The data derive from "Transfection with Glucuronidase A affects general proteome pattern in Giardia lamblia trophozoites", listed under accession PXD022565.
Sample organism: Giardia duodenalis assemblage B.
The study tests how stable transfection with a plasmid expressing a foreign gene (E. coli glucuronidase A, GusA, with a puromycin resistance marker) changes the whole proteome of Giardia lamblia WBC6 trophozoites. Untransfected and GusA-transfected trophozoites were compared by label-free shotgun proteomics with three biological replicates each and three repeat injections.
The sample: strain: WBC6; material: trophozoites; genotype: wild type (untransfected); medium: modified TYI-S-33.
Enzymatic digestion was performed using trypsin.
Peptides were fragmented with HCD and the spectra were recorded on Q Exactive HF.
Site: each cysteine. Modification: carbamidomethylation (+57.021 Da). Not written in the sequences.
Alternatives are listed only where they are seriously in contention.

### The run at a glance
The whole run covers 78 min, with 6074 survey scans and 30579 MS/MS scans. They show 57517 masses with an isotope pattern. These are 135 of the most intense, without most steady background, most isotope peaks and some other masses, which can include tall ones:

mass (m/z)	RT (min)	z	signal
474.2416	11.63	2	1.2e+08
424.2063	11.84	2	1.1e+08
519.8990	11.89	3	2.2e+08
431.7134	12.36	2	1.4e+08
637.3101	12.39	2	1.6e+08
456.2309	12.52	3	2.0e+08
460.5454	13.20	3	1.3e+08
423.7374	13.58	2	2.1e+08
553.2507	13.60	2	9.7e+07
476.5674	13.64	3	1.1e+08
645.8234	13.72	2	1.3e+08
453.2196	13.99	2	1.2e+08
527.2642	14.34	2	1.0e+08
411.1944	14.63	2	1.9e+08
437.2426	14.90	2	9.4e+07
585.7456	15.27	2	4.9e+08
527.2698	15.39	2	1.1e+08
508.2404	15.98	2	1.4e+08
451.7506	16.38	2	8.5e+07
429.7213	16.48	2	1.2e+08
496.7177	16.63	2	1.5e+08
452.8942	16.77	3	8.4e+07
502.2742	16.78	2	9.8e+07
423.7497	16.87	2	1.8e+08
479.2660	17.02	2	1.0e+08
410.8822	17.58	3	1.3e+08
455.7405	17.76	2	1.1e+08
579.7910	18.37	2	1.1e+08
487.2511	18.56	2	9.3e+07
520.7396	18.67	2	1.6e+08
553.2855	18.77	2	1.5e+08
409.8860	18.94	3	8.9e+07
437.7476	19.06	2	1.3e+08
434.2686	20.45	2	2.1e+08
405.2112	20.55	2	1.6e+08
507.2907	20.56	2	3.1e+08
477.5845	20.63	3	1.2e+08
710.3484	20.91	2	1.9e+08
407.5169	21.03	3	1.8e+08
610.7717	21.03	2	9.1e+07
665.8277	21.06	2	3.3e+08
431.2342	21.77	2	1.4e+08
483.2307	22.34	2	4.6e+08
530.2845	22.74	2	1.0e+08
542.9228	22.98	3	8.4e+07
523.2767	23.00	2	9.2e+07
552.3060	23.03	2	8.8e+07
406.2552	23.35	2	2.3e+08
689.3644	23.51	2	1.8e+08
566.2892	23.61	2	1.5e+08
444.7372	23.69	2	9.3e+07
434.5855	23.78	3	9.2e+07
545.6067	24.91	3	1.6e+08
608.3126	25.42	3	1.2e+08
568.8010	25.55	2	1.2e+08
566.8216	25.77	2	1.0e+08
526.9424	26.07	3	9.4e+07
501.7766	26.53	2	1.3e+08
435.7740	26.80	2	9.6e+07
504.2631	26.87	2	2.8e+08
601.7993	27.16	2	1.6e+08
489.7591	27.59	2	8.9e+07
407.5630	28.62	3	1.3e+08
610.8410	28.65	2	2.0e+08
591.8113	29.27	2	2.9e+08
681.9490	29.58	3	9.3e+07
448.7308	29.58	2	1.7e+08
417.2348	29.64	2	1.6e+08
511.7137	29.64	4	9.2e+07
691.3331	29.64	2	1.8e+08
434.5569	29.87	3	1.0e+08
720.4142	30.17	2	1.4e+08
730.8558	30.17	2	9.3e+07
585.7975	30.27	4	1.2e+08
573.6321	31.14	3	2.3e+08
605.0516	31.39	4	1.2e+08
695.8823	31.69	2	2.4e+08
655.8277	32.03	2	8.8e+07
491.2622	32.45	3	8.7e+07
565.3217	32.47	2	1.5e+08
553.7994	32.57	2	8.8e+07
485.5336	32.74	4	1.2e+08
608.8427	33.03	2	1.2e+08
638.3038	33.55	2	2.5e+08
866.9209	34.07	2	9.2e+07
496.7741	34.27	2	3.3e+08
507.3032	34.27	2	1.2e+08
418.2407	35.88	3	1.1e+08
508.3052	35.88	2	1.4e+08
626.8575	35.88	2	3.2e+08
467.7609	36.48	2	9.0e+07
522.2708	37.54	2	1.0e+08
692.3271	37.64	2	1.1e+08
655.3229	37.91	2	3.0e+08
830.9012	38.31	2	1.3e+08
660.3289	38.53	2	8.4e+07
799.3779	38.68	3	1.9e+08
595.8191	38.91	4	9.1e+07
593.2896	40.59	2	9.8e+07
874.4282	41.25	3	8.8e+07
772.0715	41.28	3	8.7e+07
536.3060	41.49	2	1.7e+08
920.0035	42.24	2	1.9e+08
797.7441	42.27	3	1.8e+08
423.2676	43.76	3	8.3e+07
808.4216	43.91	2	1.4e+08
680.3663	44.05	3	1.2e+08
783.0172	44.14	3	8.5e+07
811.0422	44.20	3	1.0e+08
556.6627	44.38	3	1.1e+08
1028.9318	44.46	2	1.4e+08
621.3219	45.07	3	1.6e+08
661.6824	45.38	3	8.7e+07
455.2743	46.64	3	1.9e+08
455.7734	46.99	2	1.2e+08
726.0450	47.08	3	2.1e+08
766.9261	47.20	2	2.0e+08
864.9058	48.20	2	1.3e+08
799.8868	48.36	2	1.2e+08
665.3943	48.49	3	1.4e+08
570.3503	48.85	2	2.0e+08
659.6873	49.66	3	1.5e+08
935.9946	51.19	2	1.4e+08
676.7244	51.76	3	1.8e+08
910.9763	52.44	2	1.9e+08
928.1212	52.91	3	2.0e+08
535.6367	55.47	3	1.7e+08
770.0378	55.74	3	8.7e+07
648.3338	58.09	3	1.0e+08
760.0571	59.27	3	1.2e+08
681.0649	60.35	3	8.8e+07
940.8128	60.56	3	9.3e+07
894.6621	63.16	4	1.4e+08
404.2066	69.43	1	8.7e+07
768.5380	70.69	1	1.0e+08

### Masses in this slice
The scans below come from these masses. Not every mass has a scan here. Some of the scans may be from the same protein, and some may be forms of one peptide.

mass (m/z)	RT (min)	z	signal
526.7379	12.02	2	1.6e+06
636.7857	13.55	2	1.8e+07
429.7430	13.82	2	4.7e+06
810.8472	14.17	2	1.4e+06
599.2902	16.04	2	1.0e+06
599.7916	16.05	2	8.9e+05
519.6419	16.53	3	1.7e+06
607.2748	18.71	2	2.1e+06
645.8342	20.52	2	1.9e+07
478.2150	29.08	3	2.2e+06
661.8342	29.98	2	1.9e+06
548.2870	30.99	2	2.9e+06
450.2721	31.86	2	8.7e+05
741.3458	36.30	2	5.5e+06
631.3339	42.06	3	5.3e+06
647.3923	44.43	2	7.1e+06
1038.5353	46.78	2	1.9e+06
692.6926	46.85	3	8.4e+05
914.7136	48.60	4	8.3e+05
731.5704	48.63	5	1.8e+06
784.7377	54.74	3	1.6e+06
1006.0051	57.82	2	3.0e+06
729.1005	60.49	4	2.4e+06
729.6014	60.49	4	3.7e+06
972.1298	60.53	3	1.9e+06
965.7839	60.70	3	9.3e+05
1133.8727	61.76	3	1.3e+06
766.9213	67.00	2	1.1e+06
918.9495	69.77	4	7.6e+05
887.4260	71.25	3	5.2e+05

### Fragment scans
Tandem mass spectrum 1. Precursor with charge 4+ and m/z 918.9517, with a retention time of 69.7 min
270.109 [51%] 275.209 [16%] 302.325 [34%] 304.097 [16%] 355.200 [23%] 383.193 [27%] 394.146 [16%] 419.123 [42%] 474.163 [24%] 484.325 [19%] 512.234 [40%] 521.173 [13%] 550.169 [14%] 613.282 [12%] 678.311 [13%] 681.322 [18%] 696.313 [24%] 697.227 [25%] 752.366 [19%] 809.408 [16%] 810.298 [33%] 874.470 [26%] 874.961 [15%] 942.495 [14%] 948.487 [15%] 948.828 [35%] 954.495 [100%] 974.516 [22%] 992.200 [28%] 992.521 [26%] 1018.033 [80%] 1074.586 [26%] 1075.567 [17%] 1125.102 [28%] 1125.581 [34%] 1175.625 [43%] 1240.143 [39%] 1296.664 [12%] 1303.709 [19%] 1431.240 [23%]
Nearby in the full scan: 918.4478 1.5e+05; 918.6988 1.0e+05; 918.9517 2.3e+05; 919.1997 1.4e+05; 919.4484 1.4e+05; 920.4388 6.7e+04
Assignments:
954.495  y_26(3+)
1018.033  y_18(2+)
270.109  internal PGD
1175.625  y_21(2+)
419.123  b_4
512.234  internal PGDIE
1240.143  y_22(2+)
1125.102  y_20(2+)
992.200  y_27(3+)
383.193  internal LPGD
874.470  y_15(2+)
1074.586  y_19(2+)
697.227  b_6
1431.240  y_26(2+)
974.516  y_17(2+)
1303.709  y_11
484.325  y_4-H2O
394.146  internal DMF
275.209  y_2
304.097  b_3
550.169  b_5
613.282  internal PGDIET
Peptide: DGMDMFLPGDIETTISSLAELMGCKDELVNLKK picked at isotope +2
Confidence in the match: probable

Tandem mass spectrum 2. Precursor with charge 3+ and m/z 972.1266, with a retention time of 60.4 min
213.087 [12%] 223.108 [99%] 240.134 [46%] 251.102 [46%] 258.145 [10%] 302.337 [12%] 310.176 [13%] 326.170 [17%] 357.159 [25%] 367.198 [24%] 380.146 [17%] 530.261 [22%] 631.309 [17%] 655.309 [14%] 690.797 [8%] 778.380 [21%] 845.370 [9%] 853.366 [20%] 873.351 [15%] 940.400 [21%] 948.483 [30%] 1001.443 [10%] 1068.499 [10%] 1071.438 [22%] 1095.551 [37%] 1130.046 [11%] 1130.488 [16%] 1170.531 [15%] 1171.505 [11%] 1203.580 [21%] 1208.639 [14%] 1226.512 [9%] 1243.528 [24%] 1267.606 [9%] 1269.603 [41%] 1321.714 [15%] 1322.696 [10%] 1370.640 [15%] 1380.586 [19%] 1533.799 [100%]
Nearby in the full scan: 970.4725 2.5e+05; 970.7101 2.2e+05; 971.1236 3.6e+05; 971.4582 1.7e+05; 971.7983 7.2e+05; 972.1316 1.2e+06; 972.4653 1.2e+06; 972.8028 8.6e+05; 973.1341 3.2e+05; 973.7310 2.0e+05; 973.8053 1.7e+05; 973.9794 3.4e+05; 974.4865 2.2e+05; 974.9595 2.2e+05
Assignments:
1533.799  y_13
223.108  a_2
251.102  b_2
240.134  internal EK-H2O
1095.551  y_9
948.483  y_8
1243.528  b_10
367.198  y_3
530.261  y_4
778.380  y_6
1203.580  y_20(2+)
1380.586  b_11
631.309  y_5
326.170  internal PDL
380.146  b_3
1321.714  y_11
655.309  b_5
1208.639  y_10
310.176  y_2
213.087  internal PD
1130.046  y_19(2+)
258.145  internal EK
1068.499  b_18(2+)
1226.512  b_10-NH3
690.797  b_11(2+)
Peptide: SYEKFDDMNLHPDLLFGIFTYGYK picked at isotope +1
Confidence in the match: confident

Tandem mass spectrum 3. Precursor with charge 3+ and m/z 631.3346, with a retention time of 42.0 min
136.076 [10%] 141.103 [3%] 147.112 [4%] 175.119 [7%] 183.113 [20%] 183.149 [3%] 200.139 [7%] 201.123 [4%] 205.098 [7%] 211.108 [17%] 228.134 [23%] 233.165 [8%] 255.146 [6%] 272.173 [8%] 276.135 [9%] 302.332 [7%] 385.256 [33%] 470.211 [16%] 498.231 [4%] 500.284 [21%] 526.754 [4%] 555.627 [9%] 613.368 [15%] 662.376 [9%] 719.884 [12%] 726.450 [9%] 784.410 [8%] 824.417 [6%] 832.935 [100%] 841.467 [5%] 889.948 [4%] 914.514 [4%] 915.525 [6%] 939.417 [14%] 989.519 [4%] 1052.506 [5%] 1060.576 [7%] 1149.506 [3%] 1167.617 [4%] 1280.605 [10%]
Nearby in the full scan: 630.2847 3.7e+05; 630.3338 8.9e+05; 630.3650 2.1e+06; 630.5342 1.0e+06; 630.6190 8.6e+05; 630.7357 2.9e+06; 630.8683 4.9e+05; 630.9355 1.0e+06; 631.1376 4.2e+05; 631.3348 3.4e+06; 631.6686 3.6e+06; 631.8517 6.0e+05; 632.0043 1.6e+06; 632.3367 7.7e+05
Assignments:
832.935  y_15(2+)
385.256  y_3
228.134  b_2
500.284  y_4
211.108  b_2-NH3
613.368  y_5
719.884  y_13(2+)
555.627  y_15(3+)
662.376  y_12(2+)
726.450  y_6
272.173  y_2
784.410  y_14(2+)
175.119  y_1
200.139  a_2
824.417  y_15-NH3(2+)
255.146  y_2-NH3
841.467  y_7
498.231  internal PEDR
889.948  y_16(2+)
1149.506  b_11-NH3
Peptide: LNPEDRPSAADLLDLPR
Confidence in the match: confident
Protein: non-specific serine/threonine protein kinase (QR46_2932, A0A132NSJ9)

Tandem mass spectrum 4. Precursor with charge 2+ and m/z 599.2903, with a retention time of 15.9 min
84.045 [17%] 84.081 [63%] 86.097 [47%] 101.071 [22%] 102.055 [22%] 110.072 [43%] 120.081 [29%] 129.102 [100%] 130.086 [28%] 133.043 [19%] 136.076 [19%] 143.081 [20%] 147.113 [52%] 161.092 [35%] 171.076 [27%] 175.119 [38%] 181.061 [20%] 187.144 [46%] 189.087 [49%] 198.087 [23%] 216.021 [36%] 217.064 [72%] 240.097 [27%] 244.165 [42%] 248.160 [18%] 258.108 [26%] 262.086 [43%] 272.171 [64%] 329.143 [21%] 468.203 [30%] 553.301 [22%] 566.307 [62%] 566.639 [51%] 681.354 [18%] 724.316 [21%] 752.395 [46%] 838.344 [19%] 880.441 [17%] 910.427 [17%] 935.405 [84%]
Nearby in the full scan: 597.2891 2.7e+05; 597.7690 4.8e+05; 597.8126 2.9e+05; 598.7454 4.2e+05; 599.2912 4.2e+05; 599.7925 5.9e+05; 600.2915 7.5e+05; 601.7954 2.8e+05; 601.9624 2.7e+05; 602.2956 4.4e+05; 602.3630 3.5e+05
Assignments:
129.102  y_1-H2O
84.081  imm K-NH3
147.113  y_1
189.087  b_2
752.395  y_7
161.092  a_2
120.081  imm F
130.086  y_1-NH3
171.076  b_2-H2O
101.071  imm Q
553.301  y_5
102.055  imm E
329.143  internal EQA
681.354  y_6
248.160  y_2
84.045  imm E-H2O
880.441  y_8
Peptide: TSEQAQSAFTK
Confidence in the match: confident
Protein: Protein phosphatases PP1 regulatory subunit SDS22 (QR46_1364, A0A132NX08)

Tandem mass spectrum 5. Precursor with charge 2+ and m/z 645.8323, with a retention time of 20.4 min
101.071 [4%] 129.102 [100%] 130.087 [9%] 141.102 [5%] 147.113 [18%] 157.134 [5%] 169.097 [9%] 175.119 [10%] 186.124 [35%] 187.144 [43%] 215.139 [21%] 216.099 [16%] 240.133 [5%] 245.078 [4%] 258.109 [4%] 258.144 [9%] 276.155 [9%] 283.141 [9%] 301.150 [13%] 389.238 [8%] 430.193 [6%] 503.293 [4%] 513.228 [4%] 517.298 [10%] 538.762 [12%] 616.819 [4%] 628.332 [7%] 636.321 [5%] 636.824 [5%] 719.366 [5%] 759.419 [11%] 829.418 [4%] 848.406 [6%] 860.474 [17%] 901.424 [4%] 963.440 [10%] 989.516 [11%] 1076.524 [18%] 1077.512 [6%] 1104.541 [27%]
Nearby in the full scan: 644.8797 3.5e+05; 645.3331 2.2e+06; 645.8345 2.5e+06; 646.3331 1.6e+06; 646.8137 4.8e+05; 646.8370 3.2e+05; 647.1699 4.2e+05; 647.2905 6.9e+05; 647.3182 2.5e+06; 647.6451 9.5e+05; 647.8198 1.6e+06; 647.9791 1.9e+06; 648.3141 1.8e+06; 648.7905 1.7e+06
Assignments:
187.144  a_2
215.139  b_2
1076.524  y_9
301.150  y_5-NH3(2+)
538.762  y_9(2+)
175.119  y_1
963.440  y_8
848.406  y_7
719.366  y_6
636.824  p-H2O(2+)
503.293  y_4
Peptide: TILDETDAEKR
Confidence in the match: probable
Probably co-isolated: GKDETIEQLEK/2 at m/z 645.33, with y_1 147.113, b_2 186.124, y_2 276.155, y_3 389.238, b_4 430.193, y_4 517.298, y_6 759.419, y_7 860.474, b_8 901.424, y_8 989.516, y_9 1104.541

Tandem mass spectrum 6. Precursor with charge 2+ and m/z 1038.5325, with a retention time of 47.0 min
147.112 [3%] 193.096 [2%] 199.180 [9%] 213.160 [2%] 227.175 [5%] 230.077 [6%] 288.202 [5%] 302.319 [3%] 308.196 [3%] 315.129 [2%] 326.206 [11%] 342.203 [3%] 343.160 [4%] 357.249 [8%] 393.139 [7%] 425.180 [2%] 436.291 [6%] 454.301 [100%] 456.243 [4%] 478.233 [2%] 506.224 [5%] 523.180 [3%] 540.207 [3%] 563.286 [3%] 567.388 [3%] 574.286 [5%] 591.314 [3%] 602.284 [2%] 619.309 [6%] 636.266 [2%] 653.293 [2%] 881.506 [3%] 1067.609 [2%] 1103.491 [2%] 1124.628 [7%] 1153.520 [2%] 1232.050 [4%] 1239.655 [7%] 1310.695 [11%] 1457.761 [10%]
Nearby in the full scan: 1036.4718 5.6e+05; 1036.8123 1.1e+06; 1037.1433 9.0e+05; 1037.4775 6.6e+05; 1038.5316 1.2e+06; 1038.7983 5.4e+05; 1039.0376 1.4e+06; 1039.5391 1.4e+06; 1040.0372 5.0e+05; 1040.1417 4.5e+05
Assignments:
454.301  y_4
1310.695  y_13
1457.761  y_14
199.180  a_2
357.249  y_3
1239.655  y_12
393.139  internal DNY
1124.628  y_11
619.309  b_5
436.291  y_4-H2O
230.077  internal DN
506.224  internal IDNY
227.175  b_2
456.243  b_4
343.160  internal IDN
147.112  y_1
881.506  y_8
308.196  internal IPP
591.314  a_5
540.207  internal DNYF
567.388  y_5
342.203  b_3
602.284  b_5-NH3
425.180  internal NYF
1067.609  y_10
315.129  internal NEA
Peptide: IIDNYFADGSVNEAIPPLK
Confidence in the match: confident

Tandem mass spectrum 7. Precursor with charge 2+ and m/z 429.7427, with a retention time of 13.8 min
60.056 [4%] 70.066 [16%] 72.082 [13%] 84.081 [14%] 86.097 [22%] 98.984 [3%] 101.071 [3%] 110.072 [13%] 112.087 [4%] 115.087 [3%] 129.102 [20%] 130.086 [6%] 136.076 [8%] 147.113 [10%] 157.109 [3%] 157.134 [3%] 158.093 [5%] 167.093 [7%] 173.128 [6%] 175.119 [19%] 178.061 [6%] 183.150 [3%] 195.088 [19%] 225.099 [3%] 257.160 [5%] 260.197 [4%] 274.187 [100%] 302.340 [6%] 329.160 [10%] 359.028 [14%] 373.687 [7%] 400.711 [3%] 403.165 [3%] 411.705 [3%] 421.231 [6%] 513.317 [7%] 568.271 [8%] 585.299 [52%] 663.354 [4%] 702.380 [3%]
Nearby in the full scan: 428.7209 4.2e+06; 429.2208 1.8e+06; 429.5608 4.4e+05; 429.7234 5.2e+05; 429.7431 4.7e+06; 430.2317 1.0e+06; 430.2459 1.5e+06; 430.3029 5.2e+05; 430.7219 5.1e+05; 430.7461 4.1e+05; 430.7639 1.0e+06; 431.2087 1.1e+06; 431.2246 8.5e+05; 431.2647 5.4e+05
Assignments:
274.187  y_2
585.299  b_5
86.097  imm L/I
175.119  y_1
72.082  imm V
568.271  b_5-NH3
421.231  p-NH3(2+)
257.160  y_2-NH3
158.093  y_1-NH3
112.087  imm R-NH3
157.109  y_1-H2O
702.380  y_6
Peptide: RLEADVR
Confidence in the match: probable

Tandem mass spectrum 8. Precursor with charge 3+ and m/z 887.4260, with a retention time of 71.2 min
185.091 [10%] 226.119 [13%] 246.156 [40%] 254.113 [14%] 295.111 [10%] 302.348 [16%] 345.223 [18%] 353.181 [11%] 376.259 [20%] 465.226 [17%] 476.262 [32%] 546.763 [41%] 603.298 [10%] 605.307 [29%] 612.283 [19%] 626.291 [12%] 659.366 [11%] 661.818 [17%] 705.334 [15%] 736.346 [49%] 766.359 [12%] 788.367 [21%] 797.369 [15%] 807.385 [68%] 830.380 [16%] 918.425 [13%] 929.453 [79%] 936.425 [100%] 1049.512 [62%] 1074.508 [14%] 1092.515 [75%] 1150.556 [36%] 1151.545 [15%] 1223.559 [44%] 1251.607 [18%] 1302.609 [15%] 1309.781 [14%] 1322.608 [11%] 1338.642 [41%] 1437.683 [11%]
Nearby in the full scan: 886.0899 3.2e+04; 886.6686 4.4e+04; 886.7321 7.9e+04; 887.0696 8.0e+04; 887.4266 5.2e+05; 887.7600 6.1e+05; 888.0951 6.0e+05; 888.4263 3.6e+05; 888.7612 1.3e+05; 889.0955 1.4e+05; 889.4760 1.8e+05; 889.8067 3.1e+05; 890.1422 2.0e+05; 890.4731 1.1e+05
Assignments:
936.425  y_8
929.453  b_9
1092.515  b_10
807.385  y_7
1049.512  y_9
736.346  y_6
1223.559  b_11
1338.642  y_12
246.156  y_2
1150.556  y_10
476.262  y_4
605.307  y_5
345.223  y_3
1251.607  y_11
830.380  b_8
1074.508  b_10-H2O
918.425  y_8-H2O
226.119  internal PQ
626.291  b_6
1322.608  b_12
1437.683  y_13
603.298  internal PAMFGV
295.111  internal YM
Peptide: TPQPAMFGVYMVSTTLEAMEMVAR
Confidence in the match: probable

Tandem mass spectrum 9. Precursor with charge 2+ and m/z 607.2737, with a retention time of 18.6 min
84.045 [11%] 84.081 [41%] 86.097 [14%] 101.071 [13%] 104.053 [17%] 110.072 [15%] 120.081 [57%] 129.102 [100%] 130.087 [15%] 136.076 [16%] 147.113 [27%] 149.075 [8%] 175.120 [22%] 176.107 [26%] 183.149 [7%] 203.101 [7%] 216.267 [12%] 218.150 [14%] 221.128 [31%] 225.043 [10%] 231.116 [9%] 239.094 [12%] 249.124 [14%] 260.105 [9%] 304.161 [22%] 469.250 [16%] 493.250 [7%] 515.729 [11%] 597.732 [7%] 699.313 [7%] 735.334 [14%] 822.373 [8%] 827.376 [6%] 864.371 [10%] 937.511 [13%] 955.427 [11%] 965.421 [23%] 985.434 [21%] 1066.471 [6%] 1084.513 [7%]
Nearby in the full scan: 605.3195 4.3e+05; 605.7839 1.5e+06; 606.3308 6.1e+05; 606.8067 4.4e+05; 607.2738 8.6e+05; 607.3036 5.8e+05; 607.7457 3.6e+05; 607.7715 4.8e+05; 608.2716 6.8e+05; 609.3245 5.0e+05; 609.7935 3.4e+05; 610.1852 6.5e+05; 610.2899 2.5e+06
Assignments:
129.102  y_1-H2O
120.081  imm F
84.081  imm K-NH3
221.128  a_2
147.113  y_1
965.421  y_8
130.087  y_1-NH3
735.334  y_6
218.150  y_2
249.124  b_2
84.045  imm E-H2O
864.371  y_7
231.116  b_2-H2O
1066.471  y_9
Peptide: FTTECEEVAK
Confidence in the match: confident

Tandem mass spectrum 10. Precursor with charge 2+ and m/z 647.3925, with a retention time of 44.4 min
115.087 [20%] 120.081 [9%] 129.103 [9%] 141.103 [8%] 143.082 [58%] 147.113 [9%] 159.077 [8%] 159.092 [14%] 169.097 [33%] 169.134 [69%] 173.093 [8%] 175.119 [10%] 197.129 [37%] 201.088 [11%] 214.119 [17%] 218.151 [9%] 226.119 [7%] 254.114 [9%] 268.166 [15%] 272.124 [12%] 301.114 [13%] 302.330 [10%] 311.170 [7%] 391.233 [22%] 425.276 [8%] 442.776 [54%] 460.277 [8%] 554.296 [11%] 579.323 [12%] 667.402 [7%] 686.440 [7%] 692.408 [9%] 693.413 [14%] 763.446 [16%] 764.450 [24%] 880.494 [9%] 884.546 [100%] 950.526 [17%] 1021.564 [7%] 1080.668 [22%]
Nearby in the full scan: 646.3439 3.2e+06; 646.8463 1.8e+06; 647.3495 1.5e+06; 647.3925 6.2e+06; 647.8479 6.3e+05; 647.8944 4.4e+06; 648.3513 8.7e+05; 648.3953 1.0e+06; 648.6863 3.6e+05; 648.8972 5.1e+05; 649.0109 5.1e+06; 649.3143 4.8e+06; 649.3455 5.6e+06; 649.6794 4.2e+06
Assignments:
884.546  y_8
169.134  internal PV-CO
143.082  b_2
442.776  y_8(2+)
197.129  internal PV
169.097  internal AP
1080.668  y_10
115.087  a_2
214.119  b_3
268.166  internal APV
201.088  internal EA
129.103  y_1-H2O
147.113  y_1
218.151  y_2
460.277  y_4
173.093  internal EA-CO
141.103  internal AP-CO
425.276  internal PTLL
667.402  internal PTLLLE
311.170  b_4
686.440  y_6
Peptide: AAAPVPTLLLEAK
Confidence in the match: confident

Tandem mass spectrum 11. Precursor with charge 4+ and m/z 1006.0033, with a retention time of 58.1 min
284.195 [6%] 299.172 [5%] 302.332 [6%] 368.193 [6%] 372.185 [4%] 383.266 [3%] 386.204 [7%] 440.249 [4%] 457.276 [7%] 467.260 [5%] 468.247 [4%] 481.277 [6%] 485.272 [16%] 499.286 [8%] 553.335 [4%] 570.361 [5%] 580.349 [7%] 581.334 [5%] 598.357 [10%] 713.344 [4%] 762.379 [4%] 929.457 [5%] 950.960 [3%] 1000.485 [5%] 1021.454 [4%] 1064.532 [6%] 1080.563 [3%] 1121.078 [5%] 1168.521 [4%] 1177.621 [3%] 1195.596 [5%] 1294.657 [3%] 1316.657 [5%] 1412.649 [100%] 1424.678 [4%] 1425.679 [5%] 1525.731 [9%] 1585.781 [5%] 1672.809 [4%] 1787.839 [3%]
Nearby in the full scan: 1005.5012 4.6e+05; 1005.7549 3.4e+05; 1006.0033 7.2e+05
Assignments:
1064.532  y_20(2+)
467.260  y_9(2+)
1195.596  y_11
929.457  b_8
1000.485  b_9
1121.078  y_21(2+)
1585.781  y_15
1672.809  y_16
950.960  y_18(2+)
1787.839  y_17
1080.563  y_10
1177.621  y_22(2+)
1294.657  y_12
Peptide: KKDEEDAIATAESGGYLINLIDSPGHVDFSSEVTAALR picked at isotope +2
Confidence in the match: probable

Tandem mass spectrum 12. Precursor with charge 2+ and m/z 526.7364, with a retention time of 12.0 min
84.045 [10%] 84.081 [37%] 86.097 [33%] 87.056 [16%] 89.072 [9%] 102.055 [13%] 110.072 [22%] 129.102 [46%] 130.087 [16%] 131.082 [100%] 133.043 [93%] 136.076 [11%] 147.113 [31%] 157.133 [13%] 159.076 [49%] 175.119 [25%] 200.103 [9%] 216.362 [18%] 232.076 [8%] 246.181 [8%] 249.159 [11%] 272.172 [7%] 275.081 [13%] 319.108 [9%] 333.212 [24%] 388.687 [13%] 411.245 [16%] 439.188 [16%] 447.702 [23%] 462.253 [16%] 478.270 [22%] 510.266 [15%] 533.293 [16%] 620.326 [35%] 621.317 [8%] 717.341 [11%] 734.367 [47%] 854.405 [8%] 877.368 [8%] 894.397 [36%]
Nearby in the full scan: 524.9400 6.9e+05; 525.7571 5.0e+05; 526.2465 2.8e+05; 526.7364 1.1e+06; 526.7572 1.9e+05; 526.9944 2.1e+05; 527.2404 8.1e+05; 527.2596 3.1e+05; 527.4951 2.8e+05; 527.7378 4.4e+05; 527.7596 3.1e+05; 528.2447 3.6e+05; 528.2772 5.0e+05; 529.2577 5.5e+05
Assignments:
131.082  a_2
133.043  imm C(cam)
159.076  b_2
734.367  y_7
129.102  y_1-H2O
84.081  imm K-NH3
894.397  y_8
620.326  y_6
147.113  y_1
333.212  y_3
447.702  y_8(2+)
130.087  y_1-NH3
462.253  y_4
533.293  y_5
87.056  imm N
439.188  y_8-NH3(2+)
102.055  imm E
275.081  internal CN
717.341  y_7-NH3
84.045  imm E-H2O
319.108  b_3
877.368  y_8-NH3
246.181  y_2
232.076  internal AC
Peptide: SACNSAESVK
Confidence in the match: confident

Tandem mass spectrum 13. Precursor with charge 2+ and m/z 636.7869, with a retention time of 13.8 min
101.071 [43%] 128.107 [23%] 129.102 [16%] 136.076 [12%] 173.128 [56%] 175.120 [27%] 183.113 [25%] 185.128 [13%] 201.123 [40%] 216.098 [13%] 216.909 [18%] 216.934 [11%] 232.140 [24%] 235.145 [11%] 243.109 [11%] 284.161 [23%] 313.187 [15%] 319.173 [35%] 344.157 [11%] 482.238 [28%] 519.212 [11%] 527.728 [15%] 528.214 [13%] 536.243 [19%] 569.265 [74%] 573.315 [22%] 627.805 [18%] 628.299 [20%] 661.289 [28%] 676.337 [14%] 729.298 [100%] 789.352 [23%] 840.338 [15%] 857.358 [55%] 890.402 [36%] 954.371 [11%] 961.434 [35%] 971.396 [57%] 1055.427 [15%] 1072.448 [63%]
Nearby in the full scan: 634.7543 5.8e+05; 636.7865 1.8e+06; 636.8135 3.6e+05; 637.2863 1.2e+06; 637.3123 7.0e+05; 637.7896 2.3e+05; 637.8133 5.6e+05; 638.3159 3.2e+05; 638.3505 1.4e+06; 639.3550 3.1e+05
Assignments:
729.298  y_6
569.265  y_5
1072.448  y_9
971.396  y_8
173.128  a_2
857.358  y_7
101.071  imm Q
201.123  b_2
319.173  y_3
482.238  y_4
175.120  y_1
183.113  b_2-H2O
232.140  y_2
284.161  b_3-H2O
1055.427  y_9-NH3
840.338  y_7-NH3
527.728  y_9-H2O(2+)
216.098  internal TN
528.214  y_9-NH3(2+)
136.076  imm Y
954.371  y_8-NH3
243.109  internal NQ
344.157  internal TNQ
Peptide: VTTNQCSYSGR
Confidence in the match: confident
Probably co-isolated: LAQATQGGENER/2 at m/z 637.31, with b_2 185.128, b_3 313.187, y_6 661.289, y_7 789.352, y_8 890.402, y_9 961.434

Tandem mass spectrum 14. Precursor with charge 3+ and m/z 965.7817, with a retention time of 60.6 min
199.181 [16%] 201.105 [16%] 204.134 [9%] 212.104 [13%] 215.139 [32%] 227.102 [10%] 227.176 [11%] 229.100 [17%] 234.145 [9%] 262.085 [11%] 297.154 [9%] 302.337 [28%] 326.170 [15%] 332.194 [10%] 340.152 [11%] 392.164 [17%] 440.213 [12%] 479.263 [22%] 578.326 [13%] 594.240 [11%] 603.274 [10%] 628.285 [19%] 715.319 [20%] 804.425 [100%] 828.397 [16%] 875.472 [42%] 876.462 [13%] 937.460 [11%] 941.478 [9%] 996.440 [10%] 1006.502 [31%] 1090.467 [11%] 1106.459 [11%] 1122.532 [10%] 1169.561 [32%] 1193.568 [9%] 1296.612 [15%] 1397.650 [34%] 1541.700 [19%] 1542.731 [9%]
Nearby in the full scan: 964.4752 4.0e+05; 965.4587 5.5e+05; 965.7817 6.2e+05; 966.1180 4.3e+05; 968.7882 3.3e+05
Assignments:
804.425  y_7
875.472  y_8
1397.650  y_12
215.139  a_2
1169.561  y_10
1006.502  y_9
479.263  y_4
1541.700  y_14
229.100  internal PM
392.164  internal PMY
201.105  internal PM-CO
326.170  internal PEV
578.326  y_5
340.152  b_3-H2O
594.240  internal PMYMA
227.102  internal PE
332.194  y_3
204.134  y_2
Peptide: EIDFDNSAM(+15.99)TLVGSPMYMAPEVFQGK picked at isotope +2
Confidence in the match: probable
Protein: non-specific serine/threonine protein kinase (QR46_2932, A0A132NSJ9)

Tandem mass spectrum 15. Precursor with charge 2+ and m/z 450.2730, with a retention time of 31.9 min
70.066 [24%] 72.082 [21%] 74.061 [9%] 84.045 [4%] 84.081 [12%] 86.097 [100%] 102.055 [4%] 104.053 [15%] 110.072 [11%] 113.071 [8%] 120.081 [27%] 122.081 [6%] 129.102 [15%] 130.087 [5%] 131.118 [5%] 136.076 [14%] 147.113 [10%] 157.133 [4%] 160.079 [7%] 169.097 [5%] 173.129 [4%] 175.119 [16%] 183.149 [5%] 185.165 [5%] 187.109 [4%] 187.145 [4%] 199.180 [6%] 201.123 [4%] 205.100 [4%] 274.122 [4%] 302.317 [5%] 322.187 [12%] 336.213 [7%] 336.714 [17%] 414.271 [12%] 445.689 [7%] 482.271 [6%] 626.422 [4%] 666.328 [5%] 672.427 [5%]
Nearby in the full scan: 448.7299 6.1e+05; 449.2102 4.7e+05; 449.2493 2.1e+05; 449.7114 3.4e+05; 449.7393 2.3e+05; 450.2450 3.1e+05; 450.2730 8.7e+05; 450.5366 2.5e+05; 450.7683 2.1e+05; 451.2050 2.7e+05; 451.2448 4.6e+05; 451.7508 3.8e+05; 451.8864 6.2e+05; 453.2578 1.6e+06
Assignments:
86.097  imm L/I
70.066  imm P
72.082  imm V
129.102  y_1-H2O
84.081  imm K-NH3
414.271  y_4
147.113  y_1
169.097  internal PA
130.087  y_1-NH3
274.122  b_2
626.422  y_6
Peptide: ICVIPAVK
Confidence in the match: probable
Protein: Protein phosphatases PP1 regulatory subunit SDS22 (QR46_1364, A0A132NX08)

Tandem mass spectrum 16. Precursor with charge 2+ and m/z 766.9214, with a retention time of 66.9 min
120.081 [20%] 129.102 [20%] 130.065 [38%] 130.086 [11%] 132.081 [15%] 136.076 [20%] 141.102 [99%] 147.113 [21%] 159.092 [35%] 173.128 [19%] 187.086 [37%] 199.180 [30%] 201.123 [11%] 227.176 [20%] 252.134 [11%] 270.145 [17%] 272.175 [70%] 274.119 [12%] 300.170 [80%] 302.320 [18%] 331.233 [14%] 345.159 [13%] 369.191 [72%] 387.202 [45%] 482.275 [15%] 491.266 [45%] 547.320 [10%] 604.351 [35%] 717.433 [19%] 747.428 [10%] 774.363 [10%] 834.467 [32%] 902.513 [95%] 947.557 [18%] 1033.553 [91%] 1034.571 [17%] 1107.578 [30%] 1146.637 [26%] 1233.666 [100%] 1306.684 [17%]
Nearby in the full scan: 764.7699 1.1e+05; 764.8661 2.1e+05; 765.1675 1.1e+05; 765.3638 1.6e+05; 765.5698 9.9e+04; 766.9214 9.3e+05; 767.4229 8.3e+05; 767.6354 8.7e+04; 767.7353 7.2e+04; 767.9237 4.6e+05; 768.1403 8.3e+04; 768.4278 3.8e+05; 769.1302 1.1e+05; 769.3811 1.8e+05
Assignments:
1233.666  y_11
902.513  y_8
1033.553  y_9
300.170  b_2
369.191  b_3-H2O
272.175  a_2
387.202  b_3
491.266  y_4
604.351  y_5
159.092  imm W
199.180  internal IL-CO
1146.637  y_10
147.113  y_1
129.102  y_1-H2O
227.176  internal IL
173.128  internal SI-CO
717.433  y_6
482.275  b_4-H2O
331.233  y_3
345.159  internal LCA
274.119  internal WS
130.086  y_1-NH3
201.123  internal SI
Peptide: LWSIMGQILCALK
Confidence in the match: confident
Protein: non-specific serine/threonine protein kinase (QR46_2932, A0A132NSJ9)

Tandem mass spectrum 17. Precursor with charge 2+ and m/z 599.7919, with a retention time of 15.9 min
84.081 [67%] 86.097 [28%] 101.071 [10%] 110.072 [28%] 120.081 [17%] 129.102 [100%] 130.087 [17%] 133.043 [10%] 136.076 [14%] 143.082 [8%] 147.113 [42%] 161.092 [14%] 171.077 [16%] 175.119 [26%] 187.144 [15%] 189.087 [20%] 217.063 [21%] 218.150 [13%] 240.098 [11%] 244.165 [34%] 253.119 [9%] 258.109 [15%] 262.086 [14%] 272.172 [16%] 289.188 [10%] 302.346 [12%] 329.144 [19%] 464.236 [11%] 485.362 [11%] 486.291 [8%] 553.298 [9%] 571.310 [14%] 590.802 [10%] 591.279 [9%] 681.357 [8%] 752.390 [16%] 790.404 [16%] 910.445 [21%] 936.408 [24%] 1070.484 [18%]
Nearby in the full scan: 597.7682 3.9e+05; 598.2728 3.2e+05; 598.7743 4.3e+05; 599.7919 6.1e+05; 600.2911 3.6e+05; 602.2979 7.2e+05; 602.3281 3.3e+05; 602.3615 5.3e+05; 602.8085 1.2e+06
Assignments:
129.102  y_1-H2O
84.081  imm K-NH3
147.113  y_1
189.087  b_2
329.144  internal EQA
130.087  y_1-NH3
120.081  imm F
752.390  y_7
171.077  b_2-H2O
161.092  a_2
101.071  imm Q
553.298  y_5
681.357  y_6
Peptide: TSEQAQSAFTK picked at isotope +1
Confidence in the match: confident
Protein: Protein phosphatases PP1 regulatory subunit SDS22 (QR46_1364, A0A132NX08)

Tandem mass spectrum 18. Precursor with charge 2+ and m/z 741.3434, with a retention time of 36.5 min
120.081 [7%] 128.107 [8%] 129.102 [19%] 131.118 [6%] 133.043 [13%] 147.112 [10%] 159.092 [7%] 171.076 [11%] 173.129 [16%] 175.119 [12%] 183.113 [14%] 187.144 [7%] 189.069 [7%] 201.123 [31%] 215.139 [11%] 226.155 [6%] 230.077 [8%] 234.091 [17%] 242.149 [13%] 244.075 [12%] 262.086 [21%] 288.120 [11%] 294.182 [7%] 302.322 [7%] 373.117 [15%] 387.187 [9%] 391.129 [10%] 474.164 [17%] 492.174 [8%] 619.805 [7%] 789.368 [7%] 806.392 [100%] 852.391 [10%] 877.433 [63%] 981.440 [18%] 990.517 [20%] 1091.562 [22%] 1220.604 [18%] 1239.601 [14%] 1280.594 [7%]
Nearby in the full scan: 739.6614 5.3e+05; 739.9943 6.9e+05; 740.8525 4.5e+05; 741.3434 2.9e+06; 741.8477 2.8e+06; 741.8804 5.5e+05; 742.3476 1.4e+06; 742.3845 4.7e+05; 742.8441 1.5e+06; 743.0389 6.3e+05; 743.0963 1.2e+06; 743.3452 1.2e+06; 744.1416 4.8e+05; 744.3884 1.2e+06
Assignments:
806.392  y_6
877.433  y_7
1091.562  y_9
262.086  b_2
990.517  y_8
1220.604  y_10
474.164  b_4-H2O
234.091  a_2
373.117  b_3-H2O
133.043  a_1
244.075  b_2-H2O
175.119  y_1
215.139  internal TL
391.129  b_3
492.174  b_4
187.144  internal TL-CO
159.092  imm W
789.368  y_6-NH3
Peptide: CTETLAPWYNAR
Confidence in the match: confident

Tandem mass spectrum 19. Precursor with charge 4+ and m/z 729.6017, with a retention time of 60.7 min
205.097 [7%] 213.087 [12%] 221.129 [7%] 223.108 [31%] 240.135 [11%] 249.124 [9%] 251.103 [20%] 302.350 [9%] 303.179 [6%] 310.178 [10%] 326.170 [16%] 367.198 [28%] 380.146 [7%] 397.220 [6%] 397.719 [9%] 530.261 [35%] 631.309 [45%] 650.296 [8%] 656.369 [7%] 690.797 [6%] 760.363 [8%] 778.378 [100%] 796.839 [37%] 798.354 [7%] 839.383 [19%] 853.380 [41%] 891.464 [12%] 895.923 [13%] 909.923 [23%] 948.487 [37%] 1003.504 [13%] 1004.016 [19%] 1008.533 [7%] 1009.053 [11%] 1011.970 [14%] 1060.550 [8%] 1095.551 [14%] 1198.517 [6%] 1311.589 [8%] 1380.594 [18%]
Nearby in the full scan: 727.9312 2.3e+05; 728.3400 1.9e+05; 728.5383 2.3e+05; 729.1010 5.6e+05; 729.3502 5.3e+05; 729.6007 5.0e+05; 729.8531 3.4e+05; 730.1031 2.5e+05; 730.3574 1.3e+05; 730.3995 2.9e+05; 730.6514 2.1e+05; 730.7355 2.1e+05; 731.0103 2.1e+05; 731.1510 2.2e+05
Assignments:
778.378  y_6
631.309  y_5
853.380  b_14(2+)
796.839  b_13(2+)
948.487  y_8
530.261  y_4
223.108  a_2
367.198  y_3
909.923  b_15(2+)
251.103  b_2
1380.594  b_11
326.170  internal PDL
1011.970  b_17(2+)
1095.551  y_9
213.087  internal PD
891.464  y_7
310.178  y_2
249.124  internal FT
760.363  y_6-H2O
221.129  internal FT-CO
380.146  b_3
205.097  internal FG
690.797  b_11(2+)
Peptide: SYEKFDDMNLHPDLLFGIFTYGYK picked at isotope +2
Confidence in the match: confident

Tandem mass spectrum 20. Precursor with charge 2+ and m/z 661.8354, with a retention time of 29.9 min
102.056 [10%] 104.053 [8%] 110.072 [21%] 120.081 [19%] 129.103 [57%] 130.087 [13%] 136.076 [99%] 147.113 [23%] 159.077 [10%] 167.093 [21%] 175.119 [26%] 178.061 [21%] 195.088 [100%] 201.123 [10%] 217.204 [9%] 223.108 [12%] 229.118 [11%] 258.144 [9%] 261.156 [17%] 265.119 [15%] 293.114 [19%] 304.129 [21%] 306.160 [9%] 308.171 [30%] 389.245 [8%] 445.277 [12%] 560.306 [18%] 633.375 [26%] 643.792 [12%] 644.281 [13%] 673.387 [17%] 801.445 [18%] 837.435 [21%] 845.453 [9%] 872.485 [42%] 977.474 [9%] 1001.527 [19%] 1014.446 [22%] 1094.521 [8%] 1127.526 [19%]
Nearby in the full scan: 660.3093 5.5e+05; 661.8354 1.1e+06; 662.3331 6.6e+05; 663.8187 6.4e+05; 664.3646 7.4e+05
Assignments:
136.076  imm Y
129.103  y_1-H2O
872.485  y_8
147.113  y_1
304.129  b_3-H2O
1001.527  y_9
560.306  y_5
801.445  y_7
673.387  y_6
261.156  y_2
130.087  y_1-NH3
445.277  y_4
102.056  imm E
159.077  b_2
Peptide: ASYEAQIDALNK
Confidence in the match: confident
Protein: non-specific serine/threonine protein kinase (QR46_2932, A0A132NSJ9)

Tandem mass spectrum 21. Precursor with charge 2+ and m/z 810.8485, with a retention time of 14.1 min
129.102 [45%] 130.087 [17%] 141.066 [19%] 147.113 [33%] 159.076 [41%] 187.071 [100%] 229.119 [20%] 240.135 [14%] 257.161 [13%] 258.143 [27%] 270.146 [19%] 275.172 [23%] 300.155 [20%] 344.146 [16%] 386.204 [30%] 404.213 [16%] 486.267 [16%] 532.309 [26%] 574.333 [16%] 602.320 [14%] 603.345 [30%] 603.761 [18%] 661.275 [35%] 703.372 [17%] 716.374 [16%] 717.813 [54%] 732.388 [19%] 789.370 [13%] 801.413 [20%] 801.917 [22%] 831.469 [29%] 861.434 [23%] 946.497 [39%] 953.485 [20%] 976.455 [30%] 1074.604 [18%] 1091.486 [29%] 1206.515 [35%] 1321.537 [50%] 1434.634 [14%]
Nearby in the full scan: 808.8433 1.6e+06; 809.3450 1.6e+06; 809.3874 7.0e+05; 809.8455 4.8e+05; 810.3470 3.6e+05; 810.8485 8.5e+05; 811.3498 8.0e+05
Assignments:
187.071  b_2
717.813  y_12(2+)
1321.537  y_11
129.102  y_1-H2O
159.076  a_2
1206.515  y_10
661.275  y_11(2+)
147.113  y_1
603.345  y_5
976.455  y_8
386.204  y_3-H2O
1091.486  y_9
258.143  y_2-NH3
532.309  y_4
861.434  y_7
275.172  y_2
229.119  internal LD
300.155  b_3
732.388  y_6
603.761  y_10(2+)
130.087  y_1-NH3
404.213  y_3
344.146  internal LDD
1434.634  y_12
257.161  y_2-H2O
Peptide: GELDDDDEEAKEQK
Confidence in the match: confident

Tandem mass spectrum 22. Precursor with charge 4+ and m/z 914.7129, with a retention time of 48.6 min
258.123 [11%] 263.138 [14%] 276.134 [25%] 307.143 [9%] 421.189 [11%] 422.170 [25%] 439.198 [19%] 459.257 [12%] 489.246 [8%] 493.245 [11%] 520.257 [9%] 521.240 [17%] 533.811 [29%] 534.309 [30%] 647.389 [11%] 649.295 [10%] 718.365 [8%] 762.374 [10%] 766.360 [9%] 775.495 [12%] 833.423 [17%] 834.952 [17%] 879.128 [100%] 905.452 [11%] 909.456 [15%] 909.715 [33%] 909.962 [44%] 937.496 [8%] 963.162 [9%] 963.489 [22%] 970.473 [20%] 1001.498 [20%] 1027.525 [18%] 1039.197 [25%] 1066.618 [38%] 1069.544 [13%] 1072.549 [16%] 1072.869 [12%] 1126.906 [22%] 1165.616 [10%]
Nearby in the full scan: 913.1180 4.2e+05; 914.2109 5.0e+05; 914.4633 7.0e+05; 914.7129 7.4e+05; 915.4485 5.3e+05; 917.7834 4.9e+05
Assignments:
909.962  p-NH3(4+) M+1
1066.618  y_9
909.715  p-NH3(4+)
534.309  y_4
533.811  y_9(2+)
422.170  b_3-NH3
1039.197  y_28(3+)
276.134  b_2
963.489  y_26(3+) M+1
1001.498  y_27(3+)
439.198  b_3
521.240  b_4-NH3
909.456  p-H2O(4+)
263.138  internal YV
1072.869  b_29(3+)
775.495  y_6
258.123  b_2-H2O
647.389  y_5
421.189  b_3-H2O
963.162  y_26(3+)
520.257  b_4-H2O
Peptide: QFYVIDSQGLLTADRDDFVNGTMPGHKLPYVR picked at isotope +3
Confidence in the match: likely
Next best: QFYVIDSQGLLTADRDDFVN(+0.98)GTMPGHKLPYVR picked at isotope +2 [unlikely]

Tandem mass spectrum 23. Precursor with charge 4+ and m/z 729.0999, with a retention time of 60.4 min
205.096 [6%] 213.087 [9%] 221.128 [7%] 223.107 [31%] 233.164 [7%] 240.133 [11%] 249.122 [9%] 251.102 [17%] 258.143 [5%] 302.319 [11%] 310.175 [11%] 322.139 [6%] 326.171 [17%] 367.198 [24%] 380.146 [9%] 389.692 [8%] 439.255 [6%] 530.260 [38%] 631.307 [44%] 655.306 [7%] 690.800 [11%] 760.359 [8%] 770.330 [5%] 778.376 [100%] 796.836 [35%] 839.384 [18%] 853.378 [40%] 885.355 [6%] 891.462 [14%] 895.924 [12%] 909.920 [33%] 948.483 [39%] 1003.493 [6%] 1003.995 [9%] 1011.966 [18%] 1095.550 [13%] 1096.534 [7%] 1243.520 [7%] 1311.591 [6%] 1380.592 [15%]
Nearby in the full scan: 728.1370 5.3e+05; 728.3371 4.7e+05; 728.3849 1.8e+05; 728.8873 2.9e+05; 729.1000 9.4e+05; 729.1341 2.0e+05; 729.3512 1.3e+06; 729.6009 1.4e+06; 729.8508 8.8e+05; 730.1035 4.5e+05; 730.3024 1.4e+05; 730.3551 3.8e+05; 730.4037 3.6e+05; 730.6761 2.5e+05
Assignments:
778.376  y_6
631.307  y_5
853.378  b_14(2+)
948.483  y_8
530.260  y_4
796.836  b_13(2+)
909.920  b_15(2+)
223.107  a_2
367.198  y_3
1011.966  b_17(2+)
251.102  b_2
326.171  internal PDL
1380.592  b_11
891.462  y_7
1095.550  y_9
690.800  b_11(2+)
240.133  internal EK-H2O
310.175  y_2
249.122  internal FT
380.146  b_3
213.087  internal PD
760.359  y_6-H2O
389.692  y_6(2+)
221.128  internal FT-CO
655.306  b_5
1243.520  b_10
205.096  internal FG
322.139  internal TYG
439.255  internal PDLL
885.355  b_7
258.143  internal EK
770.330  b_6
Peptide: SYEKFDDMNLHPDLLFGIFTYGYK
Confidence in the match: confident

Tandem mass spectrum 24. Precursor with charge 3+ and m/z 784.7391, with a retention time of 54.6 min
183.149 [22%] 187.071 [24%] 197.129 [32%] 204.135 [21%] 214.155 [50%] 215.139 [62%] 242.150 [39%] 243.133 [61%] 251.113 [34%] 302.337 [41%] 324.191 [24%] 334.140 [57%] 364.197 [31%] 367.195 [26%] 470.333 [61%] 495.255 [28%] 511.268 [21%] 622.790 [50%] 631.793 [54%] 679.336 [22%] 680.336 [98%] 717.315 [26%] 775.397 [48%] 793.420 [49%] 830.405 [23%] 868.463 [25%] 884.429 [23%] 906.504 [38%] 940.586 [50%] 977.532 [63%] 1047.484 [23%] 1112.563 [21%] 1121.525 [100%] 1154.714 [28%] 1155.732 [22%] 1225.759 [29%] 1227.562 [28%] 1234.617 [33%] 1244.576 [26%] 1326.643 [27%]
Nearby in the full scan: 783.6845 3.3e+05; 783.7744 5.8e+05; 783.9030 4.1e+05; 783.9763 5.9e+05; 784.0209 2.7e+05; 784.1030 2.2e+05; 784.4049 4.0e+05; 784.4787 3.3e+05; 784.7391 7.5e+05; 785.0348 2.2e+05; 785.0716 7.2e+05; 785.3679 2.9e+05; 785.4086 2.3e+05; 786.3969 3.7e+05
Assignments:
680.336  y_7
977.532  y_10
631.793  b_11(2+)
622.790  b_11-H2O(2+)
793.420  y_8
906.504  y_9
251.113  b_2
364.197  b_3
495.255  y_5
367.195  y_3
1244.576  b_11-H2O
884.429  b_8
1047.484  b_9
679.336  b_12-H2O(2+)
511.268  b_4
204.135  y_2
Peptide: (+42.01)-AHLFSQTGYNTLALIGQGAYGK
Confidence in the match: confident
Protein: non-specific serine/threonine protein kinase (QR46_2932, A0A132NSJ9)

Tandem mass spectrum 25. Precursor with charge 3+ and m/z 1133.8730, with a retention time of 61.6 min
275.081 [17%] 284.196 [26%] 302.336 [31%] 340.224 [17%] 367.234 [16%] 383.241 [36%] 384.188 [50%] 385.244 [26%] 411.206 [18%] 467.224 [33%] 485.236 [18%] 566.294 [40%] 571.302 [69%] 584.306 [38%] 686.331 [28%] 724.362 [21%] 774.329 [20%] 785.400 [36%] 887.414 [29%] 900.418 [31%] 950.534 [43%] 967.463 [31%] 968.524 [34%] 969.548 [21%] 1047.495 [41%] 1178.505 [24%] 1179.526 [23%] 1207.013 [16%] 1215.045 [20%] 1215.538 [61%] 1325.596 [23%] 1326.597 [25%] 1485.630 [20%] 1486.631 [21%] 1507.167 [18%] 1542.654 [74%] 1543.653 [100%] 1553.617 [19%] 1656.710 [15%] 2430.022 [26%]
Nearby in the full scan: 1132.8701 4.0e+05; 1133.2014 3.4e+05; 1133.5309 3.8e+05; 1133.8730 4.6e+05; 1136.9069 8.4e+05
Assignments:
1543.653  y_13 M+1
1542.654  y_13
571.302  y_5
1215.538  y_21(2+)
384.188  internal PSAQ
950.534  b_10-H2O
1047.495  y_9
584.306  internal PSAQTV
785.400  y_7
383.241  y_3
968.524  b_10
900.418  y_8
686.331  y_6
385.244  b_4
284.196  b_3
2430.022  y_21
1326.597  y_11 M+1
1325.596  y_11
1486.631  y_12 M+1
1485.630  y_12
1507.167  y_27(2+)
485.236  internal PSAQT
367.234  b_4-H2O
1207.013  y_21-NH3(2+)
Peptide: LLGTPSAQTVPLMSACN(+0.98)IGCFMFDVDGMHVK picked at isotope +2
Confidence in the match: possible
Next best: LLGTPSAQTVPLMSACNIGCFMFDVDGMHVK picked at isotope +3 [unlikely]

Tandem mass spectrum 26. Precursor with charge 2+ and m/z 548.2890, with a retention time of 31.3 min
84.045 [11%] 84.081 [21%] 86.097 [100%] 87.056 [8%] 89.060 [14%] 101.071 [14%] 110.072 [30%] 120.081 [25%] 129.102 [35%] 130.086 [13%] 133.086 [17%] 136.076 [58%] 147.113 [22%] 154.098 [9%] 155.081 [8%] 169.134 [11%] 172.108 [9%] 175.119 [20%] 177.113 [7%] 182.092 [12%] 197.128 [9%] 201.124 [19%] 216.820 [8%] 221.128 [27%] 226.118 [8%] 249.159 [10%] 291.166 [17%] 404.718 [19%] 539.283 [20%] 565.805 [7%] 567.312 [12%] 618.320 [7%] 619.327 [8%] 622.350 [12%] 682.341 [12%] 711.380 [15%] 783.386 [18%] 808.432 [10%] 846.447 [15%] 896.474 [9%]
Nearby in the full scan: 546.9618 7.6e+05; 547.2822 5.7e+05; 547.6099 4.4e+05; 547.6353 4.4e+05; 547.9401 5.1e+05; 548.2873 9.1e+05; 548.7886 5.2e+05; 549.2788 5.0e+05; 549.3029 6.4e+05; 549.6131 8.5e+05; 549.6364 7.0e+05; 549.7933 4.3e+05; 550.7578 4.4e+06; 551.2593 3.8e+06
Assignments:
86.097  imm L/I
136.076  imm Y
129.102  y_1-H2O
147.113  y_1
84.081  imm K-NH3
539.283  p-H2O(2+)
783.386  y_7
291.166  y_3
101.071  a_1
130.086  y_1-NH3
682.341  y_6
567.312  y_5
182.092  b_2-H2O
84.045  imm Q-NH3
896.474  y_8
172.108  a_2
Peptide: QALTDYLGSK
Confidence in the match: confident

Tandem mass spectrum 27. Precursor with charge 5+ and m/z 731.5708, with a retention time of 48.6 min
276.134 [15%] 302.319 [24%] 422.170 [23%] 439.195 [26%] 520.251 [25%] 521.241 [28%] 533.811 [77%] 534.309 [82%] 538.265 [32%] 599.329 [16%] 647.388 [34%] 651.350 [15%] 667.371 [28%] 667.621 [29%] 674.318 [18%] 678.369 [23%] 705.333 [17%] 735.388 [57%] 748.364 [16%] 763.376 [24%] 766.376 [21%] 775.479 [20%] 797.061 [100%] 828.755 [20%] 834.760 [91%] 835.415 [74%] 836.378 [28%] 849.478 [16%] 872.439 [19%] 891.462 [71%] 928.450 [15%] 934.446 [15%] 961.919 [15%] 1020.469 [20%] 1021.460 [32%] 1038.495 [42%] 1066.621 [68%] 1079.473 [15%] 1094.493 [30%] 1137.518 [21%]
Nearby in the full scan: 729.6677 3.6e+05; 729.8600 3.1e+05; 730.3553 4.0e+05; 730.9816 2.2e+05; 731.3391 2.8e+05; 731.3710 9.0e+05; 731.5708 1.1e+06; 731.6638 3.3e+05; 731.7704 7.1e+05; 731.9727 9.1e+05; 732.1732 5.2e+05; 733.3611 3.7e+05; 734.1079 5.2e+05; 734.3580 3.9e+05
Assignments:
797.061  y_21(3+)
834.760  y_22(3+)
534.309  y_4
533.811  y_9(2+)
891.462  y_24(3+)
1066.621  y_9
735.388  y_13(2+)
1038.495  b_9
647.388  y_5
538.265  b_4
1021.460  b_9-NH3
836.378  b_7-NH3
521.241  b_4-NH3
439.195  b_3
520.251  b_4-H2O
763.376  y_20(3+)
422.170  b_3-NH3
678.369  y_12(2+)
766.376  b_6
1020.469  b_9-H2O
775.479  y_6
872.439  y_23(3+)
748.364  b_6-H2O
599.329  y_10(2+)
276.134  b_2
651.350  b_5
Peptide: QFYVIDSQGLLTADRDDFVNGTMPGHKLPYVR picked at isotope +1
Confidence in the match: confident

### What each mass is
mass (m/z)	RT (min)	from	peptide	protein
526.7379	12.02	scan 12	SACNSAESVK	-
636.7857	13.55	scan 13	VTTNQCSYSGR	-
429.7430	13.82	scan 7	RLEADVR	-
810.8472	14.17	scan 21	GELDDDDEEAKEQK	-
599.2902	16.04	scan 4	TSEQAQSAFTK	Protein phosphatases PP1 regulatory subunit SDS22 (A0A132NX08)
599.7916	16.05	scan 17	TSEQAQSAFTK picked at isotope +1	Protein phosphatases PP1 regulatory subunit SDS22 (A0A132NX08)
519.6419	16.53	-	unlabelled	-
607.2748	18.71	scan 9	FTTECEEVAK	-
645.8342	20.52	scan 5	TILDETDAEKR	-
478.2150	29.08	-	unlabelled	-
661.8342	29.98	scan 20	ASYEAQIDALNK	non-specific serine/threonine protein kinase (A0A132NSJ9)
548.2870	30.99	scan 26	QALTDYLGSK	-
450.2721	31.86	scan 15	ICVIPAVK	Protein phosphatases PP1 regulatory subunit SDS22 (A0A132NX08)
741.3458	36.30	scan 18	CTETLAPWYNAR	-
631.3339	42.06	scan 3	LNPEDRPSAADLLDLPR	non-specific serine/threonine protein kinase (A0A132NSJ9)
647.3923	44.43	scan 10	AAAPVPTLLLEAK	-
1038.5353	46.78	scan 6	IIDNYFADGSVNEAIPPLK	-
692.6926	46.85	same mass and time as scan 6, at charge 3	IIDNYFADGSVNEAIPPLK	-
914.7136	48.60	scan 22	QFYVIDSQGLLTADRDDFVNGTMPGHKLPYVR picked at isotope +3 (uncertain)	-
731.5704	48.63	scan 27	QFYVIDSQGLLTADRDDFVNGTMPGHKLPYVR picked at isotope +1	-
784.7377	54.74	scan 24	(+42.01)-AHLFSQTGYNTLALIGQGAYGK	non-specific serine/threonine protein kinase (A0A132NSJ9)
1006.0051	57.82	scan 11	KKDEEDAIATAESGGYLINLIDSPGHVDFSSEVTAALR picked at isotope +2	-
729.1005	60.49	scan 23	SYEKFDDMNLHPDLLFGIFTYGYK	-
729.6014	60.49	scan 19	SYEKFDDMNLHPDLLFGIFTYGYK picked at isotope +2	-
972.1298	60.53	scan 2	SYEKFDDMNLHPDLLFGIFTYGYK picked at isotope +1	-
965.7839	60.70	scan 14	EIDFDNSAM(+15.99)TLVGSPMYMAPEVFQGK picked at isotope +2	non-specific serine/threonine protein kinase (A0A132NSJ9)
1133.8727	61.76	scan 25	LLGTPSAQTVPLMSACN(+0.98)IGCFMFDVDGMHVK picked at isotope +2 (uncertain)	-
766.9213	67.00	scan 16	LWSIMGQILCALK	non-specific serine/threonine protein kinase (A0A132NSJ9)
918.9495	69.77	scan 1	DGMDMFLPGDIETTISSLAELMGCKDELVNLKK picked at isotope +2	-
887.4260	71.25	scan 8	TPQPAMFGVYMVSTTLEAMEMVAR	-

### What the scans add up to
- Scans 3, 14, 16, 20 and 24: 5 peptides of non-specific serine/threonine protein kinase (QR46_2932, A0A132NSJ9). These scans cover residues 2-23, 114-126, 170-195, 258-274 and 342-353 of its 584 residues.
- Scans 4, 15 and 17: 2 peptides of Protein phosphatases PP1 regulatory subunit SDS22 (QR46_1364, A0A132NX08). These scans cover residues 275-282 and 413-423 of its 593 residues.